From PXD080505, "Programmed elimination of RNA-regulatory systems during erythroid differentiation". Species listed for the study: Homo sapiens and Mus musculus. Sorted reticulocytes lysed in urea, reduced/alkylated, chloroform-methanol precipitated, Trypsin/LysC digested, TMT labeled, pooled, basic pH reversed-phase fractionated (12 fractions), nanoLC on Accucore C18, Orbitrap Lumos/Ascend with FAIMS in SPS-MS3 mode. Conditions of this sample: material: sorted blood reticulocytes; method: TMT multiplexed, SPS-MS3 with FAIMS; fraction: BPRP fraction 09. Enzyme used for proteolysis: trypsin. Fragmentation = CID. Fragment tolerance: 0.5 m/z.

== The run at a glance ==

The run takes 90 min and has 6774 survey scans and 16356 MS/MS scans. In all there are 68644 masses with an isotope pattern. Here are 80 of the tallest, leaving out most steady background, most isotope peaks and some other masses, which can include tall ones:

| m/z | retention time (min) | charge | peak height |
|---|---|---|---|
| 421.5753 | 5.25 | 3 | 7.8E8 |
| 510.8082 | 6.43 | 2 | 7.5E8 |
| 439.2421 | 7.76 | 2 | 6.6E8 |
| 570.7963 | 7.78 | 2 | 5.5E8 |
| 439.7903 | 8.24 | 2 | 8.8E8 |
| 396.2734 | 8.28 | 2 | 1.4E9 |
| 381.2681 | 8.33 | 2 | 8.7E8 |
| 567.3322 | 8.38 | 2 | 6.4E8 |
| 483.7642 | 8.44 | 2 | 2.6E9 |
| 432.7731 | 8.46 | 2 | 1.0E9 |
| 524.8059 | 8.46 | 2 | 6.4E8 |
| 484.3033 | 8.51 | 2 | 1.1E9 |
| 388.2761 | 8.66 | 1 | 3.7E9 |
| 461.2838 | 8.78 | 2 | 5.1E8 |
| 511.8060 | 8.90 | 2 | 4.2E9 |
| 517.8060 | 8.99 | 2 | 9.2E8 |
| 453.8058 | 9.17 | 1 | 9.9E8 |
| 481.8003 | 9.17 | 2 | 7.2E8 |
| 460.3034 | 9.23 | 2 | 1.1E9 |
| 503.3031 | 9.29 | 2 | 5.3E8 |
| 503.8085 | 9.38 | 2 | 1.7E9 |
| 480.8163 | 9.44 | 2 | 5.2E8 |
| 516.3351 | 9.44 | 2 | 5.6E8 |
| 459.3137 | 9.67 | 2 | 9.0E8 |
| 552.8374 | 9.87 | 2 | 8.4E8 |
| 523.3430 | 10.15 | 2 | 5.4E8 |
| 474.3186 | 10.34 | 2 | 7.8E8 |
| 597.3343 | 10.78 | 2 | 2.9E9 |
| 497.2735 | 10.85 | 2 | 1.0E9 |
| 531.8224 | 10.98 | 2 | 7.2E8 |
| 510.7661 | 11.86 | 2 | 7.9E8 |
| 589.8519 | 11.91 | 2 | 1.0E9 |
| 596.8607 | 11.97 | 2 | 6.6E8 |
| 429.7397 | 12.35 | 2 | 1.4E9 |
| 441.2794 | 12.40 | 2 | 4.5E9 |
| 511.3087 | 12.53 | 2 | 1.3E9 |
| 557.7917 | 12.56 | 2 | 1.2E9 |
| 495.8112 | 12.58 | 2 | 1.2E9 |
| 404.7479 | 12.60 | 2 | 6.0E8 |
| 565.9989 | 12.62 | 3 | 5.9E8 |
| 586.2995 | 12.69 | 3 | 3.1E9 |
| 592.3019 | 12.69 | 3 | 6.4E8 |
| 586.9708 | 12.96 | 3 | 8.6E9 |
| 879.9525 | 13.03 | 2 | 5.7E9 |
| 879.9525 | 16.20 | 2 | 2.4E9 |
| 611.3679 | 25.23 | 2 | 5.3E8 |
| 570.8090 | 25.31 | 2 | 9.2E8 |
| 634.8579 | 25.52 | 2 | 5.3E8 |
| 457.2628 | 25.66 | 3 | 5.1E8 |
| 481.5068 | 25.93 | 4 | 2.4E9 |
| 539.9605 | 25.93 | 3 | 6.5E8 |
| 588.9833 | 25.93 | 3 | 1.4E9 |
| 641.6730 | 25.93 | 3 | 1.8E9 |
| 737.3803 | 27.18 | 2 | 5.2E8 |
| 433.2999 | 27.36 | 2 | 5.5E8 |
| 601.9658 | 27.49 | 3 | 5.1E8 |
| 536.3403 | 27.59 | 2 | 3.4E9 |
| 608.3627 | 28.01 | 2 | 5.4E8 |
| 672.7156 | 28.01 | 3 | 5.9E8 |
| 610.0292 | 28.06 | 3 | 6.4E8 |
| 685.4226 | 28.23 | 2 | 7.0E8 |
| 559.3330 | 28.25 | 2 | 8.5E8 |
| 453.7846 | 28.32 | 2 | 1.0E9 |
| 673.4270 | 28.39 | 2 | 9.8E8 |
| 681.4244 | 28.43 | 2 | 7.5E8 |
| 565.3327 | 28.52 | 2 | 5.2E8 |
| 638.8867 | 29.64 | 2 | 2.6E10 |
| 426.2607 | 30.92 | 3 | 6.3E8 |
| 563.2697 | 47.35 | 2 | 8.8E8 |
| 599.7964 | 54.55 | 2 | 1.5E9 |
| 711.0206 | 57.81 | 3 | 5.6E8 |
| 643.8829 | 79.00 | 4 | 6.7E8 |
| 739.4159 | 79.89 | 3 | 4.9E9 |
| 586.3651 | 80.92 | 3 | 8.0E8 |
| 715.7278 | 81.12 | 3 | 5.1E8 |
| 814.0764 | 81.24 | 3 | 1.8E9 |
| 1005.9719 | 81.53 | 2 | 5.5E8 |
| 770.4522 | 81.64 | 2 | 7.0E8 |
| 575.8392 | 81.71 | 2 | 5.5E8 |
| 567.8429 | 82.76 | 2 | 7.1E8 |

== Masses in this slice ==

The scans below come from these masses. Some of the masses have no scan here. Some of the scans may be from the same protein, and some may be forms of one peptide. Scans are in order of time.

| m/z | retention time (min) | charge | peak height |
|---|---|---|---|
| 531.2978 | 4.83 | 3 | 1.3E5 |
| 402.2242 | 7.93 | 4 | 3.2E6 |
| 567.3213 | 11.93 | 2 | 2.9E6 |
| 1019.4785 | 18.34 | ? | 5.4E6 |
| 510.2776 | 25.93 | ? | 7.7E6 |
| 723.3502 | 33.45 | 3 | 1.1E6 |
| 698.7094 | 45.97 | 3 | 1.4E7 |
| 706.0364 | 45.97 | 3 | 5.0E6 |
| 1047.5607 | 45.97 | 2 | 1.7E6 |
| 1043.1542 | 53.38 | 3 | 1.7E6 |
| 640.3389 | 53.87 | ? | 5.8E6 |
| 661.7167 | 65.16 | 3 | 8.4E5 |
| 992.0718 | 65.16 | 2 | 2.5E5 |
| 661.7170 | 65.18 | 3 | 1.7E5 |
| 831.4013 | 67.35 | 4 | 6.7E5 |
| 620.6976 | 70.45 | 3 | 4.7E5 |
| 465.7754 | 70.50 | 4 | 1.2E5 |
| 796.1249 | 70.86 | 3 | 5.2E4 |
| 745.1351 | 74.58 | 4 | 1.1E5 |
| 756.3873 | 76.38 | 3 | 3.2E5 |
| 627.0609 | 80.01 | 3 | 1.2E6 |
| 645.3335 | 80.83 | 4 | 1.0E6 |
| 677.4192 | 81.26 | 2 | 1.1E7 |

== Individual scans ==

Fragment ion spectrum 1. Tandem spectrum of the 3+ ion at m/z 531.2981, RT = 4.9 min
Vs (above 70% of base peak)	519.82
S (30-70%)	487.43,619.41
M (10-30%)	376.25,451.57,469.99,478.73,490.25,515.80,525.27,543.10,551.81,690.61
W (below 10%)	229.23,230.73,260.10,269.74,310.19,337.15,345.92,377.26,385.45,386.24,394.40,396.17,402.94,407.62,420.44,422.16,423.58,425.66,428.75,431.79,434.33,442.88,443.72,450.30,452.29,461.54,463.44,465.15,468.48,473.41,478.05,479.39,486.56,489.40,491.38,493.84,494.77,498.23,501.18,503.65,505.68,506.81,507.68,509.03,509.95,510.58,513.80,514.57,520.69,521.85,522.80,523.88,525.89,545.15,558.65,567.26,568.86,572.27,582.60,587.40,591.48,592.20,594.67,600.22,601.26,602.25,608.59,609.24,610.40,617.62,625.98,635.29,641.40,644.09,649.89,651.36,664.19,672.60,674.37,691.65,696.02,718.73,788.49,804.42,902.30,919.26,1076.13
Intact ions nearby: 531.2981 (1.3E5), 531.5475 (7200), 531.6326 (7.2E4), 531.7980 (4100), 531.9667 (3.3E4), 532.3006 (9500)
Explained peaks: y1+ = 376.25 | y2+ = 490.25 | y3+ = 619.41 | y4+ = 690.61 | y8++ = 567.26 | b3+ = 587.40 | b4+ = 674.37 | b5+ = 788.49 | b7++ = 487.43 | b8++ = 551.81 | b6++ or y6-NH3++ = 451.57 | b7-NH3++ or b7-H2O++ = 478.73 | precursor-H2O+++ = 525.27 | y1+ M+1 = 377.26 | y2+ M+1 = 491.38 | y4+ M+1 = 691.65
Suggested sequence: K(+229.16)TQSNNAENK(+229.16) - 0.80; alternatively (+229.16)-KTQSNNAENK(+229.16) - 0.20
These differ only in where the modification sits.
From: Serine/threonine-protein kinase MARK2 (Mark2, Q05512)

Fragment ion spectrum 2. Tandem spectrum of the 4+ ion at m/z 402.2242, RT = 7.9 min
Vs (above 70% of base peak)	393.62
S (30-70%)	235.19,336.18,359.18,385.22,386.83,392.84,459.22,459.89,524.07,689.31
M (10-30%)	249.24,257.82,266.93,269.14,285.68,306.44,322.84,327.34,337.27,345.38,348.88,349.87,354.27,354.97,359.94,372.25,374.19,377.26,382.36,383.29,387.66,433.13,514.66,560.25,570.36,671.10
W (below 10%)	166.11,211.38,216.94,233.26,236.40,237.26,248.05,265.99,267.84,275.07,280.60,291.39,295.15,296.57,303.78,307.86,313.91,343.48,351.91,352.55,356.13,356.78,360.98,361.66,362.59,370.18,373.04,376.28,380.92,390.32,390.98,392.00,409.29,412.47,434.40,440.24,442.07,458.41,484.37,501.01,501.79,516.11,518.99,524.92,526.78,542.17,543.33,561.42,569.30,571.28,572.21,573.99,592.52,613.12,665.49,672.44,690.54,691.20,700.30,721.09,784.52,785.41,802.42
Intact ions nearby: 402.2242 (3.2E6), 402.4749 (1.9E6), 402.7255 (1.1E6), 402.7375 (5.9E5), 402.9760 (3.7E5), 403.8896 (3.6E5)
Explained peaks: y1+ = 376.28 | y3+ = 570.36 | y3++ = 285.68 | y4++ = 354.27 | y5+++ = 269.14 | y7++ = 524.07 | y7+++ = 349.87 | b3+ = 560.25 | b4+ = 689.31 | b5+ = 802.42 | b5-H2O++ = 392.84 | b2+ or y6++ = 459.22 | b3+ M+1 = 561.42 | y3+ M+1 = 571.28
Suggested sequence: (+229.16)-DNTELPHHGK(+229.16) - 0.99
From: Phosphatidylinositol 3,4,5-trisphosphate 5-phosphatase 1 (Inpp5d, Q9ES52)

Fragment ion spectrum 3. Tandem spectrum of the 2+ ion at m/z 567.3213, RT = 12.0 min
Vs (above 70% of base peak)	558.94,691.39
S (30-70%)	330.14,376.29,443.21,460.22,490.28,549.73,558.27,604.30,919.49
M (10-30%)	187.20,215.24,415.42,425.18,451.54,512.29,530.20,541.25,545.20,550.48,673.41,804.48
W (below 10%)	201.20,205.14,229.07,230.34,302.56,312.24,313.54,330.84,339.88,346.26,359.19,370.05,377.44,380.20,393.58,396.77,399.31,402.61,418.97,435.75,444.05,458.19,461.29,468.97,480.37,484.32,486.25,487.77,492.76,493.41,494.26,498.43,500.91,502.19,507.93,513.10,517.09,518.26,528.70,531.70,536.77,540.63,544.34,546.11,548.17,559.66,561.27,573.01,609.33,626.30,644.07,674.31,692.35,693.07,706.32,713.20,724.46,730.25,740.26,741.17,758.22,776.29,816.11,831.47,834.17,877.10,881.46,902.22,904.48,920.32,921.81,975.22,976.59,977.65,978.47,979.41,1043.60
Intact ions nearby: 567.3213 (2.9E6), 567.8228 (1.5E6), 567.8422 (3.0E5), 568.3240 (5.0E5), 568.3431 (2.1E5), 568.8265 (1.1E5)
Explained peaks: y1+ = 376.29 | y2+ = 490.28 | y3+ = 604.30 | y4+ = 691.39 | y4++ = 346.26 | y5+ = 804.48 | y6+ = 919.49 | y6++ = 460.22 | b2+ = 215.24 | b3+ = 330.14 | b4+ = 443.21 | b5+ = 530.20 | y4-H2O+ = 673.41 | b4-H2O+ = 425.18 | b5-H2O+ = 512.29 | b6-H2O+ = 626.30 | b7-H2O+ = 740.26 | a2+ = 187.20 | precursor-H2O++ = 558.27 | y1+ M+1 = 377.44 | b4+ M+1 = 444.05 | b5-H2O+ M+1 = 513.10 | y4+ M+1 = 692.35 | y6+ M+1 = 920.32
Suggested sequence: TIDLSNNK(+229.16) - 0.99
From: Leucine-rich repeat-containing protein 57 (Lrrc57, Q9D1G5)

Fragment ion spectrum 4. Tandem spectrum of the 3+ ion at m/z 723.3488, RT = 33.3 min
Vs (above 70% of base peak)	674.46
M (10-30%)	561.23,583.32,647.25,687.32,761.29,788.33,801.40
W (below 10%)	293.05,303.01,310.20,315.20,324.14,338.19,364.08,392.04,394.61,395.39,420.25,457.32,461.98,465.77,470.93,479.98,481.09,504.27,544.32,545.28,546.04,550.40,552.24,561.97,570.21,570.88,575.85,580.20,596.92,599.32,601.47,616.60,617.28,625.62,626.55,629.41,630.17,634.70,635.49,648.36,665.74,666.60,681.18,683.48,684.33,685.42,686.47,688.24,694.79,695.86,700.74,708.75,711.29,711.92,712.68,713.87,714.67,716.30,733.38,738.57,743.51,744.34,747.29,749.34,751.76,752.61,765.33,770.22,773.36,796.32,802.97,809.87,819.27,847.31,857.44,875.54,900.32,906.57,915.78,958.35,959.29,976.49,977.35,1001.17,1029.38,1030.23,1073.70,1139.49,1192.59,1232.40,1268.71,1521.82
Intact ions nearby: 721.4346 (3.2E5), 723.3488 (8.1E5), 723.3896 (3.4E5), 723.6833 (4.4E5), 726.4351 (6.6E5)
Explained peaks: y2+ = 338.19 | y5+ = 647.25 | y5++ = 324.14 | y7+ = 801.40 | y8+ = 900.32 | y9+ = 1029.38 | y10++ = 596.92 | b5+ = 687.32 | b6+ = 788.33 | b7+ = 875.54 | b8+ = 976.49 | b9+ = 1139.49 | b9++ = 570.21 | b10+ = 1268.71 | b10++ = 634.70 | b11++ = 684.33 | b13+ = 1521.82 | b13++ = 761.29 | b7-H2O+ = 857.44 | b9-H2O++ = 561.23 | a1+ = 315.20 | y5+ M+1 = 648.36 | b5+ M+1 = 688.24 | b8+ M+1 = 977.35 | y9+ M+1 = 1030.23
Suggested sequence: (+229.16)-IDSAATSTYEVGN(-17.03)PPDYR - 0.75; alternatively something else - 0.25
From: Low molecular weight phosphotyrosine protein phosphatase (Acp1, Q9D358), if the peptide is right

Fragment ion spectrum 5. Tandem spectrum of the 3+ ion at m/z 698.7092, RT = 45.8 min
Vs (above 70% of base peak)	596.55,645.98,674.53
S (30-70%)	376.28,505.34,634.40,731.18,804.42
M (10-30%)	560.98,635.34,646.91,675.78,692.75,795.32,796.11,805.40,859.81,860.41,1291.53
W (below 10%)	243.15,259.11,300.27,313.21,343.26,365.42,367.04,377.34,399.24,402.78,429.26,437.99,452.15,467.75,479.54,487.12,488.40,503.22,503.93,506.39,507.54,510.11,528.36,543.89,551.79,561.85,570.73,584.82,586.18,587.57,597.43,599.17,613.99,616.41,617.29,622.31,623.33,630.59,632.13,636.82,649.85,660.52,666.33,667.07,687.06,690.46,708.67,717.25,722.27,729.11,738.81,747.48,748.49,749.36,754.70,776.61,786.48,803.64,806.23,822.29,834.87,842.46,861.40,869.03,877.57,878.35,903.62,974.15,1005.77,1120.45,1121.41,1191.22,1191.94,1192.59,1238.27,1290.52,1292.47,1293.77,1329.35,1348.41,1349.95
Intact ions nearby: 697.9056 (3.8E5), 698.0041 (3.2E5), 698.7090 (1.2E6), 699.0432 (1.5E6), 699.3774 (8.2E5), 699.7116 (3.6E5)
Explained peaks: y1+ = 376.28 | y2+ = 505.34 | y3+ = 634.40 | y4+ = 747.48 | y5+ = 804.42 | y6+ = 903.62 | b4+ = 749.36 | b5+ = 877.57 | b8++ = 560.98 | b9++ = 596.55 | b10+ = 1290.52 | b10++ = 645.98 | b11++ = 674.53 | b12++ = 731.18 | b13++ = 795.32 | b14++ = 859.81 | y3-H2O+ = 616.41 | b10-H2O++ = 636.82 | y5-H2O+ or b13-H2O++ = 786.48 | precursor-H2O+++ = 692.75 | y1+ M+1 = 377.34 | y2+ M+1 = 506.39 | y3+ M+1 = 635.34 | y4+ M+1 = 748.49 | y5+ M+1 = 805.40
Suggested sequence: (+229.16)-IDQYQGADAVGLEEK(+229.16) - 0.99
From: Thioredoxin-like protein 1 (Txnl1, Q8CDN6)

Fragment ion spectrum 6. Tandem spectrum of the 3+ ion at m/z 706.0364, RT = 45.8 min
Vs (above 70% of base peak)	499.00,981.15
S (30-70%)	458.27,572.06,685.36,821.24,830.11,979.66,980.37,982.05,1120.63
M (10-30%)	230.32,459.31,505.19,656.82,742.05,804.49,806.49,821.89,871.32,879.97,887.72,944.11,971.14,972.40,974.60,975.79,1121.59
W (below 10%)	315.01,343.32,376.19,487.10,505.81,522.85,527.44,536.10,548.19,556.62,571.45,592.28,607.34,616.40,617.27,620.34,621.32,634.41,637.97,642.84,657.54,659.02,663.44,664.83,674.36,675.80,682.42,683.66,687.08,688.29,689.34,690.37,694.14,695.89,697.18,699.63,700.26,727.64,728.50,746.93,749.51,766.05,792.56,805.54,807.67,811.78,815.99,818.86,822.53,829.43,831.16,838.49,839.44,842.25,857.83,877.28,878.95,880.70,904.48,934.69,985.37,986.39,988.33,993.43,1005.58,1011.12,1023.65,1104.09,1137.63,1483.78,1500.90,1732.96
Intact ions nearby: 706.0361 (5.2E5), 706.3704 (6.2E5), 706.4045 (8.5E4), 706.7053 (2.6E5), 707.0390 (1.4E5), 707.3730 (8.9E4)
Compared with scan 5, this peptide measures about 21.98 Da heavier. Recurring here: scan 5's b4+, y1+, y2+, y3+ and y5+. Shifted by that mass, divided by the ion's charge: scan 5's b8++ to 572.06, b9++ to 607.34, b10++ to 656.82, b11++ to 685.36, b12++ to 742.05.
Explained peaks: y1+ = 376.19 | y2+ = 505.19 | y3+ = 634.41 | y5+ = 804.49 | y7+ = 974.60 | y10++ = 620.34 | y12++ = 766.05 | y13++ = 830.11 | y14++ = 887.72 | b1+ = 343.32 | b2+ = 458.27 | b4+ = 749.51 | b7+ = 1005.58 | b8++ = 572.06 | b9++ = 607.34 | b10++ = 656.82 | b11++ = 685.36 | b12++ = 742.05 | b13++ = 806.49 | b14++ = 871.32 | y3-H2O+ = 616.40 | precursor-H2O+++ = 700.26 | b2+ M+1 = 459.31 | y5+ M+1 = 805.54
Suggested sequence: (+229.16)-IDQYQGADAVGLEEK(+229.16) and a sodium ion in place of a proton (+21.982 Da), position not fixed by the fragments - 0.90
From: Thioredoxin-like protein 1 (Txnl1, Q8CDN6)

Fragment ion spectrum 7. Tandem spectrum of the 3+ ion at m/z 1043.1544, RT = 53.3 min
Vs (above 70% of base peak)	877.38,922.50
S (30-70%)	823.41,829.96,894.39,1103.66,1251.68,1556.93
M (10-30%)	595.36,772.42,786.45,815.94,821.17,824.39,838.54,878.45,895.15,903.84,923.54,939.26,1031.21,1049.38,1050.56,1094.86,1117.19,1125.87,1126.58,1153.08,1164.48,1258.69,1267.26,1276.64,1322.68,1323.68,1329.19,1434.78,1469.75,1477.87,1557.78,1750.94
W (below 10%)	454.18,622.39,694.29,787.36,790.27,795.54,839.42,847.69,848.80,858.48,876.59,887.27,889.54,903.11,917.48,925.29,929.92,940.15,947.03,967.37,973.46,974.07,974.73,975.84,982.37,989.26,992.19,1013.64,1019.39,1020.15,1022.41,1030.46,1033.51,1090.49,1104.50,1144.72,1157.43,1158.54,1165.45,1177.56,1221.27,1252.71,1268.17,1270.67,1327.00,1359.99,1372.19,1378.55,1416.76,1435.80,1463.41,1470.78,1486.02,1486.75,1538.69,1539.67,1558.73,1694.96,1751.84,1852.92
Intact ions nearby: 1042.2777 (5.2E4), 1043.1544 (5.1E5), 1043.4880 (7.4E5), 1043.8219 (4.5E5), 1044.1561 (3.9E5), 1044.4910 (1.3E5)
Explained peaks: y8+ = 877.38 | y10+ = 1049.38 | y11+ = 1164.48 | y12+ = 1251.68 | y13+ = 1322.68 | y14+ = 1469.75 | y15+ = 1556.93 | y16++ = 847.69 | y17+ = 1750.94 | y22++ = 1103.66 | y23++ = 1153.08 | y25++ = 1267.26 | b3+ = 595.36 | b4+ = 694.29 | b5+ = 823.41 | b6+ = 922.50 | b8+ = 1090.49 | b9+ = 1177.56 | b10+ = 1276.64 | b12+ = 1434.78 | b13++ = 786.45 | b14++ = 829.96 | b15++ = 903.84 | b16++ = 939.26 | b20++ = 1125.87 | b25++ = 1372.19 | y7-H2O+ = 772.42 | y15-H2O+ = 1538.69 | y16-H2O++ = 838.54 | b12-H2O+ = 1416.76 | b14-H2O++ = 821.17 | b18-H2O++ = 1031.21 | b20-H2O++ = 1117.19 | b15-H2O++ or a6+ = 894.39 | b10-H2O+ or y25-NH3++ = 1258.69 | b5+ M+1 = 824.39 | y8+ M+1 = 878.45 | b6+ M+1 = 923.54 | y10+ M+1 = 1050.56 | y11+ M+1 = 1165.45 | y12+ M+1 = 1252.71 | y13+ M+1 = 1323.68 | b12+ M+1 = 1435.80 | y14+ M+1 = 1470.78 | y15-H2O+ M+1 = 1539.67 | y15+ M+1 = 1557.78 | y17+ M+1 = 1751.84
Suggested sequence: (+229.16)-YSDVEVPASVTGHSFASDGDSGTC(+57.02)SPLR - 0.99
From: Alpha-adducin (Add1, Q9QYC0)

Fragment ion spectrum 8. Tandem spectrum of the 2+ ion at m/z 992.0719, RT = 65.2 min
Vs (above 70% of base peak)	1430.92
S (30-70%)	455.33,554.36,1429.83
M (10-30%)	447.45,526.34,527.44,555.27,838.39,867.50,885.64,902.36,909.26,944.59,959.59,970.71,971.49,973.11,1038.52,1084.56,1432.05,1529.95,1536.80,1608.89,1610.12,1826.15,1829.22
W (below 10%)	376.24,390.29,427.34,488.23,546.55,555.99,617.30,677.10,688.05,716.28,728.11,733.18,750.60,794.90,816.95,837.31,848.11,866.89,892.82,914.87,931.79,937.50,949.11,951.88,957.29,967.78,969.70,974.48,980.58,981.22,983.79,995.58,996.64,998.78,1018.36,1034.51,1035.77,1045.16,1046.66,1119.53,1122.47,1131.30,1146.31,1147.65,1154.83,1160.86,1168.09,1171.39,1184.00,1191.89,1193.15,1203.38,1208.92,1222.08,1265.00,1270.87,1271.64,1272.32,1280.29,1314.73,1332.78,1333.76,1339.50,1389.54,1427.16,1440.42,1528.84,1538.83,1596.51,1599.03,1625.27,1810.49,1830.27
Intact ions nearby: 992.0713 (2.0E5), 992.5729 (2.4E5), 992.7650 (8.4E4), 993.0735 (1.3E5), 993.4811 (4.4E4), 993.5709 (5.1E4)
Explained peaks: y1+ = 376.24 | y2+ = 447.45 | y3+ = 546.55 | y11+ = 1332.78 | y12+ = 1429.83 | y13+ = 1528.84 | b2+ = 455.33 | b3+ = 554.36 | b8+ = 995.58 | b13+ = 1536.80 | y7-H2O+ = 970.71 | y11-H2O+ = 1314.73 | a2+ = 427.34 | a3+ = 526.34 | y11+ M+1 = 1333.76
Suggested sequence: (+229.16)-PQVPGEASPITMVAK(+229.16) - 0.99
From: Phosphatidylinositol 3,4,5-trisphosphate 5-phosphatase 1 (Inpp5d, Q9ES52)

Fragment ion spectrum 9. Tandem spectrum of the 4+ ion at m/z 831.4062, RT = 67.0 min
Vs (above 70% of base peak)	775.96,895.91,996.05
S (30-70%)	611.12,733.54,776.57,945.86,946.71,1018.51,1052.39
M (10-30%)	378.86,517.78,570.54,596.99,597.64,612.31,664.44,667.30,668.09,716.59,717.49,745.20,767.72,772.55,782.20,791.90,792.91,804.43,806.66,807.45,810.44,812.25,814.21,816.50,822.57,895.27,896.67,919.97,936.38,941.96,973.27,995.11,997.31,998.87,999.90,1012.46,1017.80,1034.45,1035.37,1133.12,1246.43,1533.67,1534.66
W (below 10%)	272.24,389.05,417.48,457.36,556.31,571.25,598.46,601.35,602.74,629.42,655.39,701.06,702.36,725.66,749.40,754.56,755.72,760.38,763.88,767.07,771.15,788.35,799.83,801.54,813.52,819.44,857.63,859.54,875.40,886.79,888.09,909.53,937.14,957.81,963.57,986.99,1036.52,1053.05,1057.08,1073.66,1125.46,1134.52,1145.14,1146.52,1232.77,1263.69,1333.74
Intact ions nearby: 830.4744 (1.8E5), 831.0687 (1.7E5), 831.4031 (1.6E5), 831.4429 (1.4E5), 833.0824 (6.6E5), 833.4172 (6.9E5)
Explained peaks: y2+ = 272.24 | y5+ = 571.25 | y7+ = 859.54 | y8+ = 973.27 | y13+ = 1533.67 | y13++ = 767.72 | y14++ = 945.86 | y16++ = 1052.39 | y17++ = 1145.14 | y17+++ = 763.88 | y19++ = 1246.43 | b4+ = 733.54 | b7+ = 1034.45 | b8++ = 611.12 | b9+ = 1333.74 | b11++ = 895.91 | b17++ = 1232.77 | b3-H2O+ = 601.35 | a5+ = 804.43 | b7+ M+1 = 1035.37
Suggested sequence: (+229.16)-EPYNVSDWLVK(+229.16)PDSC(+57.02)TNC(+57.02)QGNQPR - 0.99
From: Nuclear receptor coactivator 4 (Ncoa4, Q5U4H9)

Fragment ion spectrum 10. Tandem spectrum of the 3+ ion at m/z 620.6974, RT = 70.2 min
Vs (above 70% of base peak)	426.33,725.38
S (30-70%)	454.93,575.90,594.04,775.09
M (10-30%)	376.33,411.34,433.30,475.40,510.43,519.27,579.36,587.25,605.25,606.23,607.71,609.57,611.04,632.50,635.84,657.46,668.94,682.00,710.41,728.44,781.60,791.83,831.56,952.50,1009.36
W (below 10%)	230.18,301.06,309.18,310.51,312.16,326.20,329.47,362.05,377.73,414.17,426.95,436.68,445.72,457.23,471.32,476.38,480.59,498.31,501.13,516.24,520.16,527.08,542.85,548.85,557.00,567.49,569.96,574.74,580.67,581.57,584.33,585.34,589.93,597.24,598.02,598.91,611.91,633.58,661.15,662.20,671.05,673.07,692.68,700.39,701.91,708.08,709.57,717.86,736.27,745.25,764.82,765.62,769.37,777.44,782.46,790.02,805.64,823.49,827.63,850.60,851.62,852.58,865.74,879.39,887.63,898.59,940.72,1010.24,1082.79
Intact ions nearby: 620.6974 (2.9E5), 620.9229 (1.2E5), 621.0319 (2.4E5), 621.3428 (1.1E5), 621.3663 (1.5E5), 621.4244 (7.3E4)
Explained peaks: y1+ = 376.33 | y2+ = 433.30 | y4+ = 657.46 | y6+ = 851.62 | y6++ = 426.33 | y8++ = 519.27 | y9++ = 575.90 | y10++ = 632.50 | y11++ = 682.00 | y12++ = 725.38 | y13++ = 775.09 | y14++ = 831.56 | y15+++ = 587.25 | b3+ = 312.16 | b4+ = 411.34 | b5+ = 498.31 | b6+ = 597.24 | b7+ = 710.41 | b8+ = 823.49 | b9+ = 952.50 | y8-H2O++ = 510.43 | b6-H2O+ = 579.36 | y7++ or y11+++ = 454.93
Suggested sequence: TPLVSVLLEGPPHSGK(+229.16) - 0.99
From: Vesicle-fusing ATPase (Nsf, P46460)

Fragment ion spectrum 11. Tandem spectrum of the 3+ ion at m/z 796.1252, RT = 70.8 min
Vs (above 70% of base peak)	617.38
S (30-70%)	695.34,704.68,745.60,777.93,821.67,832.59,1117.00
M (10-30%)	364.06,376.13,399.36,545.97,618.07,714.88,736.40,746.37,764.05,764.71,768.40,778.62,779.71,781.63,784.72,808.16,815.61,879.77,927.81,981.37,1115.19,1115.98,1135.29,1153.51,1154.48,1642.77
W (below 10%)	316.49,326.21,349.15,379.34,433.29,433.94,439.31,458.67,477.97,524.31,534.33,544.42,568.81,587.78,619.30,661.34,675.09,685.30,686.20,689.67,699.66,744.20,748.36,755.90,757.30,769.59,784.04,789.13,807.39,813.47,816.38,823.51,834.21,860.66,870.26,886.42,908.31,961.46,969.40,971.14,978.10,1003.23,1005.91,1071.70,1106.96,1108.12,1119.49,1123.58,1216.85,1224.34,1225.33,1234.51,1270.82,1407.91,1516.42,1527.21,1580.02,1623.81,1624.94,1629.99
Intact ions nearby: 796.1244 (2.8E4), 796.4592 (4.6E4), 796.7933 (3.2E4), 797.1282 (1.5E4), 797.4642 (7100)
Explained peaks: y1+ = 376.13 | y2+ = 433.29 | y3+ = 534.33 | y5+ = 745.60 | y6+ = 832.59 | y9+ = 1153.51 | y13+ = 1629.99 | y13++ = 815.61 | b3++ = 379.34 | b7++ = 617.38 | b9+ = 1407.91 | b9++ = 704.68 | b10++ = 777.93 | b11++ = 821.67 | b12++ = 870.26 | y7-H2O+ = 961.46 | b7-NH3+ = 1216.85 | y9+ M+1 = 1154.48
Suggested sequence: (+229.16)-GLK(+229.16)LTFDSSFSPNTGK(+229.16) - 0.99
From: Non-selective voltage-gated ion channel VDAC1 (Vdac1, Q60932)

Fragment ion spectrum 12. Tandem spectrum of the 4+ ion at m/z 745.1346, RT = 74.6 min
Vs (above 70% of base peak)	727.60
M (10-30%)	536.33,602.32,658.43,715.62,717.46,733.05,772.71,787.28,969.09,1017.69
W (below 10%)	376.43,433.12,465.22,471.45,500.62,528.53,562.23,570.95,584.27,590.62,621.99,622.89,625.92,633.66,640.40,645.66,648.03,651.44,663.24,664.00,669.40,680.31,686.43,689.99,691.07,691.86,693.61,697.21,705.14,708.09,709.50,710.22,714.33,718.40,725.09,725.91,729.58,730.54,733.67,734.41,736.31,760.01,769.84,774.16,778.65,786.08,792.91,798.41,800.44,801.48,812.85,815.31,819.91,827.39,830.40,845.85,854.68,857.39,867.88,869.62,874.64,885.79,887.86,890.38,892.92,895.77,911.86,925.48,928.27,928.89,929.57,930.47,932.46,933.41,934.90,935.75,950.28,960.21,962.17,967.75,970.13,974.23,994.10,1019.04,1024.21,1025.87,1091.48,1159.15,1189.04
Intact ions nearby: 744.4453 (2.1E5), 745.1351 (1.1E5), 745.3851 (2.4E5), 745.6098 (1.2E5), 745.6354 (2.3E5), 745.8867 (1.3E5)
Explained peaks: y1+ = 376.43 | y14++ = 969.09 | b4+ = 602.32 | y4+ or b14++ = 800.44 | b8+ or y5+ = 928.89
Suggested sequence: (+229.16)-SVSVPGATISDGWLAQNHQDTWK(+229.16) plus a sodium ion in place of a proton (+21.982 Da), site not determined - 0.90
From: Nuclear receptor coactivator 4 (Ncoa4, Q5U4H9)

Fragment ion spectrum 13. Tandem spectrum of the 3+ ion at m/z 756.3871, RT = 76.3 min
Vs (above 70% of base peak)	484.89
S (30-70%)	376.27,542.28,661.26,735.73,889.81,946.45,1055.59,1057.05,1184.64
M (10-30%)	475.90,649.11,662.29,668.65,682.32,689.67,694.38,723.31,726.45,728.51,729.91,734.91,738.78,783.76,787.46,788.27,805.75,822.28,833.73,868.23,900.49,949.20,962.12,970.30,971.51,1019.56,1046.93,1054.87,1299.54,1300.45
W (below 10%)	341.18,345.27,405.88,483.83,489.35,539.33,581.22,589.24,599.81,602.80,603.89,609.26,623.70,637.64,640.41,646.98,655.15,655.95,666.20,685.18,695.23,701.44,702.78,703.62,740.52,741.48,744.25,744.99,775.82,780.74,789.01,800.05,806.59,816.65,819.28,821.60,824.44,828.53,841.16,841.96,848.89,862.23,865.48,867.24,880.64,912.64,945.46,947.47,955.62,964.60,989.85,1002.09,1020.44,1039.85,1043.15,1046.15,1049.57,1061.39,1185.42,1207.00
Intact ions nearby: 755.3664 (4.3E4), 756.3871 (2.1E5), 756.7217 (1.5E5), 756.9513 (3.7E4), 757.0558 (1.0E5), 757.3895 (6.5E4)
Explained peaks: y1+ = 376.27 | y2+ = 489.35 | y4+ = 701.44 | y8++ = 542.28 | y9++ = 599.81 | y12++ = 787.46 | y14++ = 880.64 | y15++ = 962.12 | b1+ = 345.27 | b4+ = 694.38 | b6+ = 970.30 | b8+ = 1184.64 | b9++ = 661.26 | b10++ = 689.67 | b12++ = 783.76 | b13++ = 833.73 | b14++ or y6+ = 889.81 | b15++ or y7+ = 946.45 | b4+ M+1 = 695.23
Suggested sequence: (+229.16)-DYGEFEVDDGTSVLLK(+229.16) and a sodium ion in place of a proton (+21.982 Da), position not fixed by the fragments - 0.90
From: DNA replication complex GINS protein PSF1 (Gins1, Q9CZ15)

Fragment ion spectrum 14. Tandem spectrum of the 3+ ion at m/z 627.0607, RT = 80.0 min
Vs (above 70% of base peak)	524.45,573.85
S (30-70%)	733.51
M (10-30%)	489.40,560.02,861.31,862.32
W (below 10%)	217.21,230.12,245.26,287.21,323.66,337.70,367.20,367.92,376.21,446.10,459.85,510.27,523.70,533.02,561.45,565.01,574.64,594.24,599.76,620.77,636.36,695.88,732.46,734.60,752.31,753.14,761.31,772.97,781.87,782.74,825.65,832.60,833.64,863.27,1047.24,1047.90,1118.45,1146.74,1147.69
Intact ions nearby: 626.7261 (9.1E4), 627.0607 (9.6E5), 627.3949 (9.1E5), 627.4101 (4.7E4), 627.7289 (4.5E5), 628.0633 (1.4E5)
Explained peaks: y1+ = 376.21 | y2+ = 489.40 | y2++ = 245.26 | y3+ = 636.36 | y4+ = 733.51 | y4++ = 367.20 | y5+ = 832.60 | y9++ = 781.87 | b2++ = 337.70 | b4++ = 459.85 | b5++ = 524.45 | b6+ = 1146.74 | b6++ = 573.85 | b8++ = 695.88 | b9++ = 752.31 | b6-H2O++ = 565.01 | y4+ M+1 = 734.60 | y5+ M+1 = 833.64 | b6+ M+1 = 1147.69
Suggested sequence: (+229.16)-SK(+229.16)PFEVPFLK(+229.16) - 0.99
From: ADP-sugar pyrophosphatase (Nudt5, Q9JKX6)

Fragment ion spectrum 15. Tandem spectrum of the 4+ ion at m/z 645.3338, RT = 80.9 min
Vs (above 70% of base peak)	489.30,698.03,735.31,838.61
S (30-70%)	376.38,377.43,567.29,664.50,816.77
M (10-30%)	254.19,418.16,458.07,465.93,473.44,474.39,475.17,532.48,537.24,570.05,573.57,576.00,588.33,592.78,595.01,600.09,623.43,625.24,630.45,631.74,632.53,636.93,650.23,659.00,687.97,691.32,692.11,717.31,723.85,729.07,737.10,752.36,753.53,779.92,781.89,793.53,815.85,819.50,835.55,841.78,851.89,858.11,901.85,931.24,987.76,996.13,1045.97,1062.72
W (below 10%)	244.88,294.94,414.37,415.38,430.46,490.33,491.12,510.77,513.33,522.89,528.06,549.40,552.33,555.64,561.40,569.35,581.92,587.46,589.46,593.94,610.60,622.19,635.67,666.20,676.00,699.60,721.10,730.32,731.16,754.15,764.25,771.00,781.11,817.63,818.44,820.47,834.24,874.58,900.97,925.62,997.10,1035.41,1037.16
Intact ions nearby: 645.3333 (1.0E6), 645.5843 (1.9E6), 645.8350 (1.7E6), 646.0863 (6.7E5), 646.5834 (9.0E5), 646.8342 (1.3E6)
Explained peaks: y1+ = 376.38 | y2+ = 489.30 | y3+ = 588.33 | y3++ = 294.94 | y9++ = 595.01 | y10++ = 659.00 | b7+ = 1062.72 | b12++ = 781.89 | b13++ = 838.61 | b16++ = 996.13 | y2+ M+1 = 490.33
Suggested sequence: (+229.16)-MATVWDEAEQDGIGEEVLK(+229.16) - 0.99
From: 26S proteasome regulatory subunit 6A (Psmc3, O88685)

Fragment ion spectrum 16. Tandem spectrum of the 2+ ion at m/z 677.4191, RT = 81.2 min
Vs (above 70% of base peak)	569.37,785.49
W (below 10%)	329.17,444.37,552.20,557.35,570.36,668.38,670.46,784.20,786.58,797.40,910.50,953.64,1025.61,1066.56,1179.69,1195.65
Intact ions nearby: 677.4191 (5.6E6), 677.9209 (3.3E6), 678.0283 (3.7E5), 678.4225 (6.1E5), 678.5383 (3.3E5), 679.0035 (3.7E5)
Explained peaks: y5+ = 569.37 | y8+ = 910.50 | y9+ = 1025.61 | b2+ = 444.37 | b3+ = 557.35 | b4+ = 670.46 | b5+ = 785.49 | b7+ = 953.64 | b8+ = 1066.56 | b9+ = 1179.69 | y5+ M+1 = 570.36 | b5+ M+1 = 786.58
Suggested sequence: (+229.16)-VDILDPALLR - 0.99
From: 26S proteasome regulatory subunit 6A (Psmc3, O88685)

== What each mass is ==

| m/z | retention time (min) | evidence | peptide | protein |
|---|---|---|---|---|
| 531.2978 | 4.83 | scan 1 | K(+229.16)TQSNNAENK(+229.16) (site uncertain) | Mark2 |
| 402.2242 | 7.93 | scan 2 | (+229.16)-DNTELPHHGK(+229.16) | Inpp5d |
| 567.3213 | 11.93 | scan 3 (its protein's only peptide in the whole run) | TIDLSNNK(+229.16) | Lrrc57 (rests on one peptide) |
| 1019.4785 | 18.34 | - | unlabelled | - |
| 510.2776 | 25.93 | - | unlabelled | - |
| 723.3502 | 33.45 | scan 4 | (+229.16)-IDSAATSTYEVGN(-17.03)PPDYR (uncertain) | Acp1, if the peptide is right |
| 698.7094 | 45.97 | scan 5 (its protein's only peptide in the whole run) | (+229.16)-IDQYQGADAVGLEEK(+229.16) | Txnl1 (rests on one peptide) |
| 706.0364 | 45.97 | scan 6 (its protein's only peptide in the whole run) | (+229.16)-IDQYQGADAVGLEEK(+229.16) with a sodium ion in place of a proton (+21.982 Da) (unlocalised) | Txnl1 (rests on one peptide) |
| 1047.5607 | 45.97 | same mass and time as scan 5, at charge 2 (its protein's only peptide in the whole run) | (+229.16)-IDQYQGADAVGLEEK(+229.16) | Txnl1 (rests on one peptide) |
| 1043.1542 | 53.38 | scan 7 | (+229.16)-YSDVEVPASVTGHSFASDGDSGTC(+57.02)SPLR | Add1 |
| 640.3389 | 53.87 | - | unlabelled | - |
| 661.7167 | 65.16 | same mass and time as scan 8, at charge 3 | (+229.16)-PQVPGEASPITMVAK(+229.16) | Inpp5d |
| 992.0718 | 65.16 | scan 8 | (+229.16)-PQVPGEASPITMVAK(+229.16) | Inpp5d |
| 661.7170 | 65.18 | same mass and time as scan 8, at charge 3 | (+229.16)-PQVPGEASPITMVAK(+229.16) | Inpp5d |
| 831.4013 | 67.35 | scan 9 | (+229.16)-EPYNVSDWLVK(+229.16)PDSC(+57.02)TNC(+57.02)QGNQPR | Ncoa4 |
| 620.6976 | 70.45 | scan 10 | TPLVSVLLEGPPHSGK(+229.16) | Nsf |
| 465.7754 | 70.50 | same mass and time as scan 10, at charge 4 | TPLVSVLLEGPPHSGK(+229.16) | Nsf |
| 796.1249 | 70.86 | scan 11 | (+229.16)-GLK(+229.16)LTFDSSFSPNTGK(+229.16) | Vdac1 |
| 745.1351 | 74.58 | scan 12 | (+229.16)-SVSVPGATISDGWLAQNHQDTWK(+229.16) and a sodium ion in place of a proton (+21.982 Da), position not fixed by the fragments | Ncoa4 |
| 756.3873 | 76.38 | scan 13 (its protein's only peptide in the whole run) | (+229.16)-DYGEFEVDDGTSVLLK(+229.16) with a sodium ion in place of a proton (+21.982 Da) (unlocalised) | Gins1 (rests on one peptide) |
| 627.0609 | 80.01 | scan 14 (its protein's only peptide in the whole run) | (+229.16)-SK(+229.16)PFEVPFLK(+229.16) | Nudt5 (rests on one peptide) |
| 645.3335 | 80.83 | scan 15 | (+229.16)-MATVWDEAEQDGIGEEVLK(+229.16) | Psmc3 |
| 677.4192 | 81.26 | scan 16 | (+229.16)-VDILDPALLR | Psmc3 |

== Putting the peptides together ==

- Scans 2 and 8: 2 peptides of Phosphatidylinositol 3,4,5-trisphosphate 5-phosphatase 1 (Inpp5d, Q9ES52). These scans cover residues 253-267 and 1168-1177 of its 1191 residues.
- Scans 9 and 12: 2 peptides of Nuclear receptor coactivator 4 (Ncoa4, Q5U4H9). These scans cover residues 343-366 and 388-410 of its 625 residues.
- Scans 15 and 16: 2 peptides of 26S proteasome regulatory subunit 6A (Psmc3, O88685). These scans cover residues 20-38 and 338-347 of its 442 residues.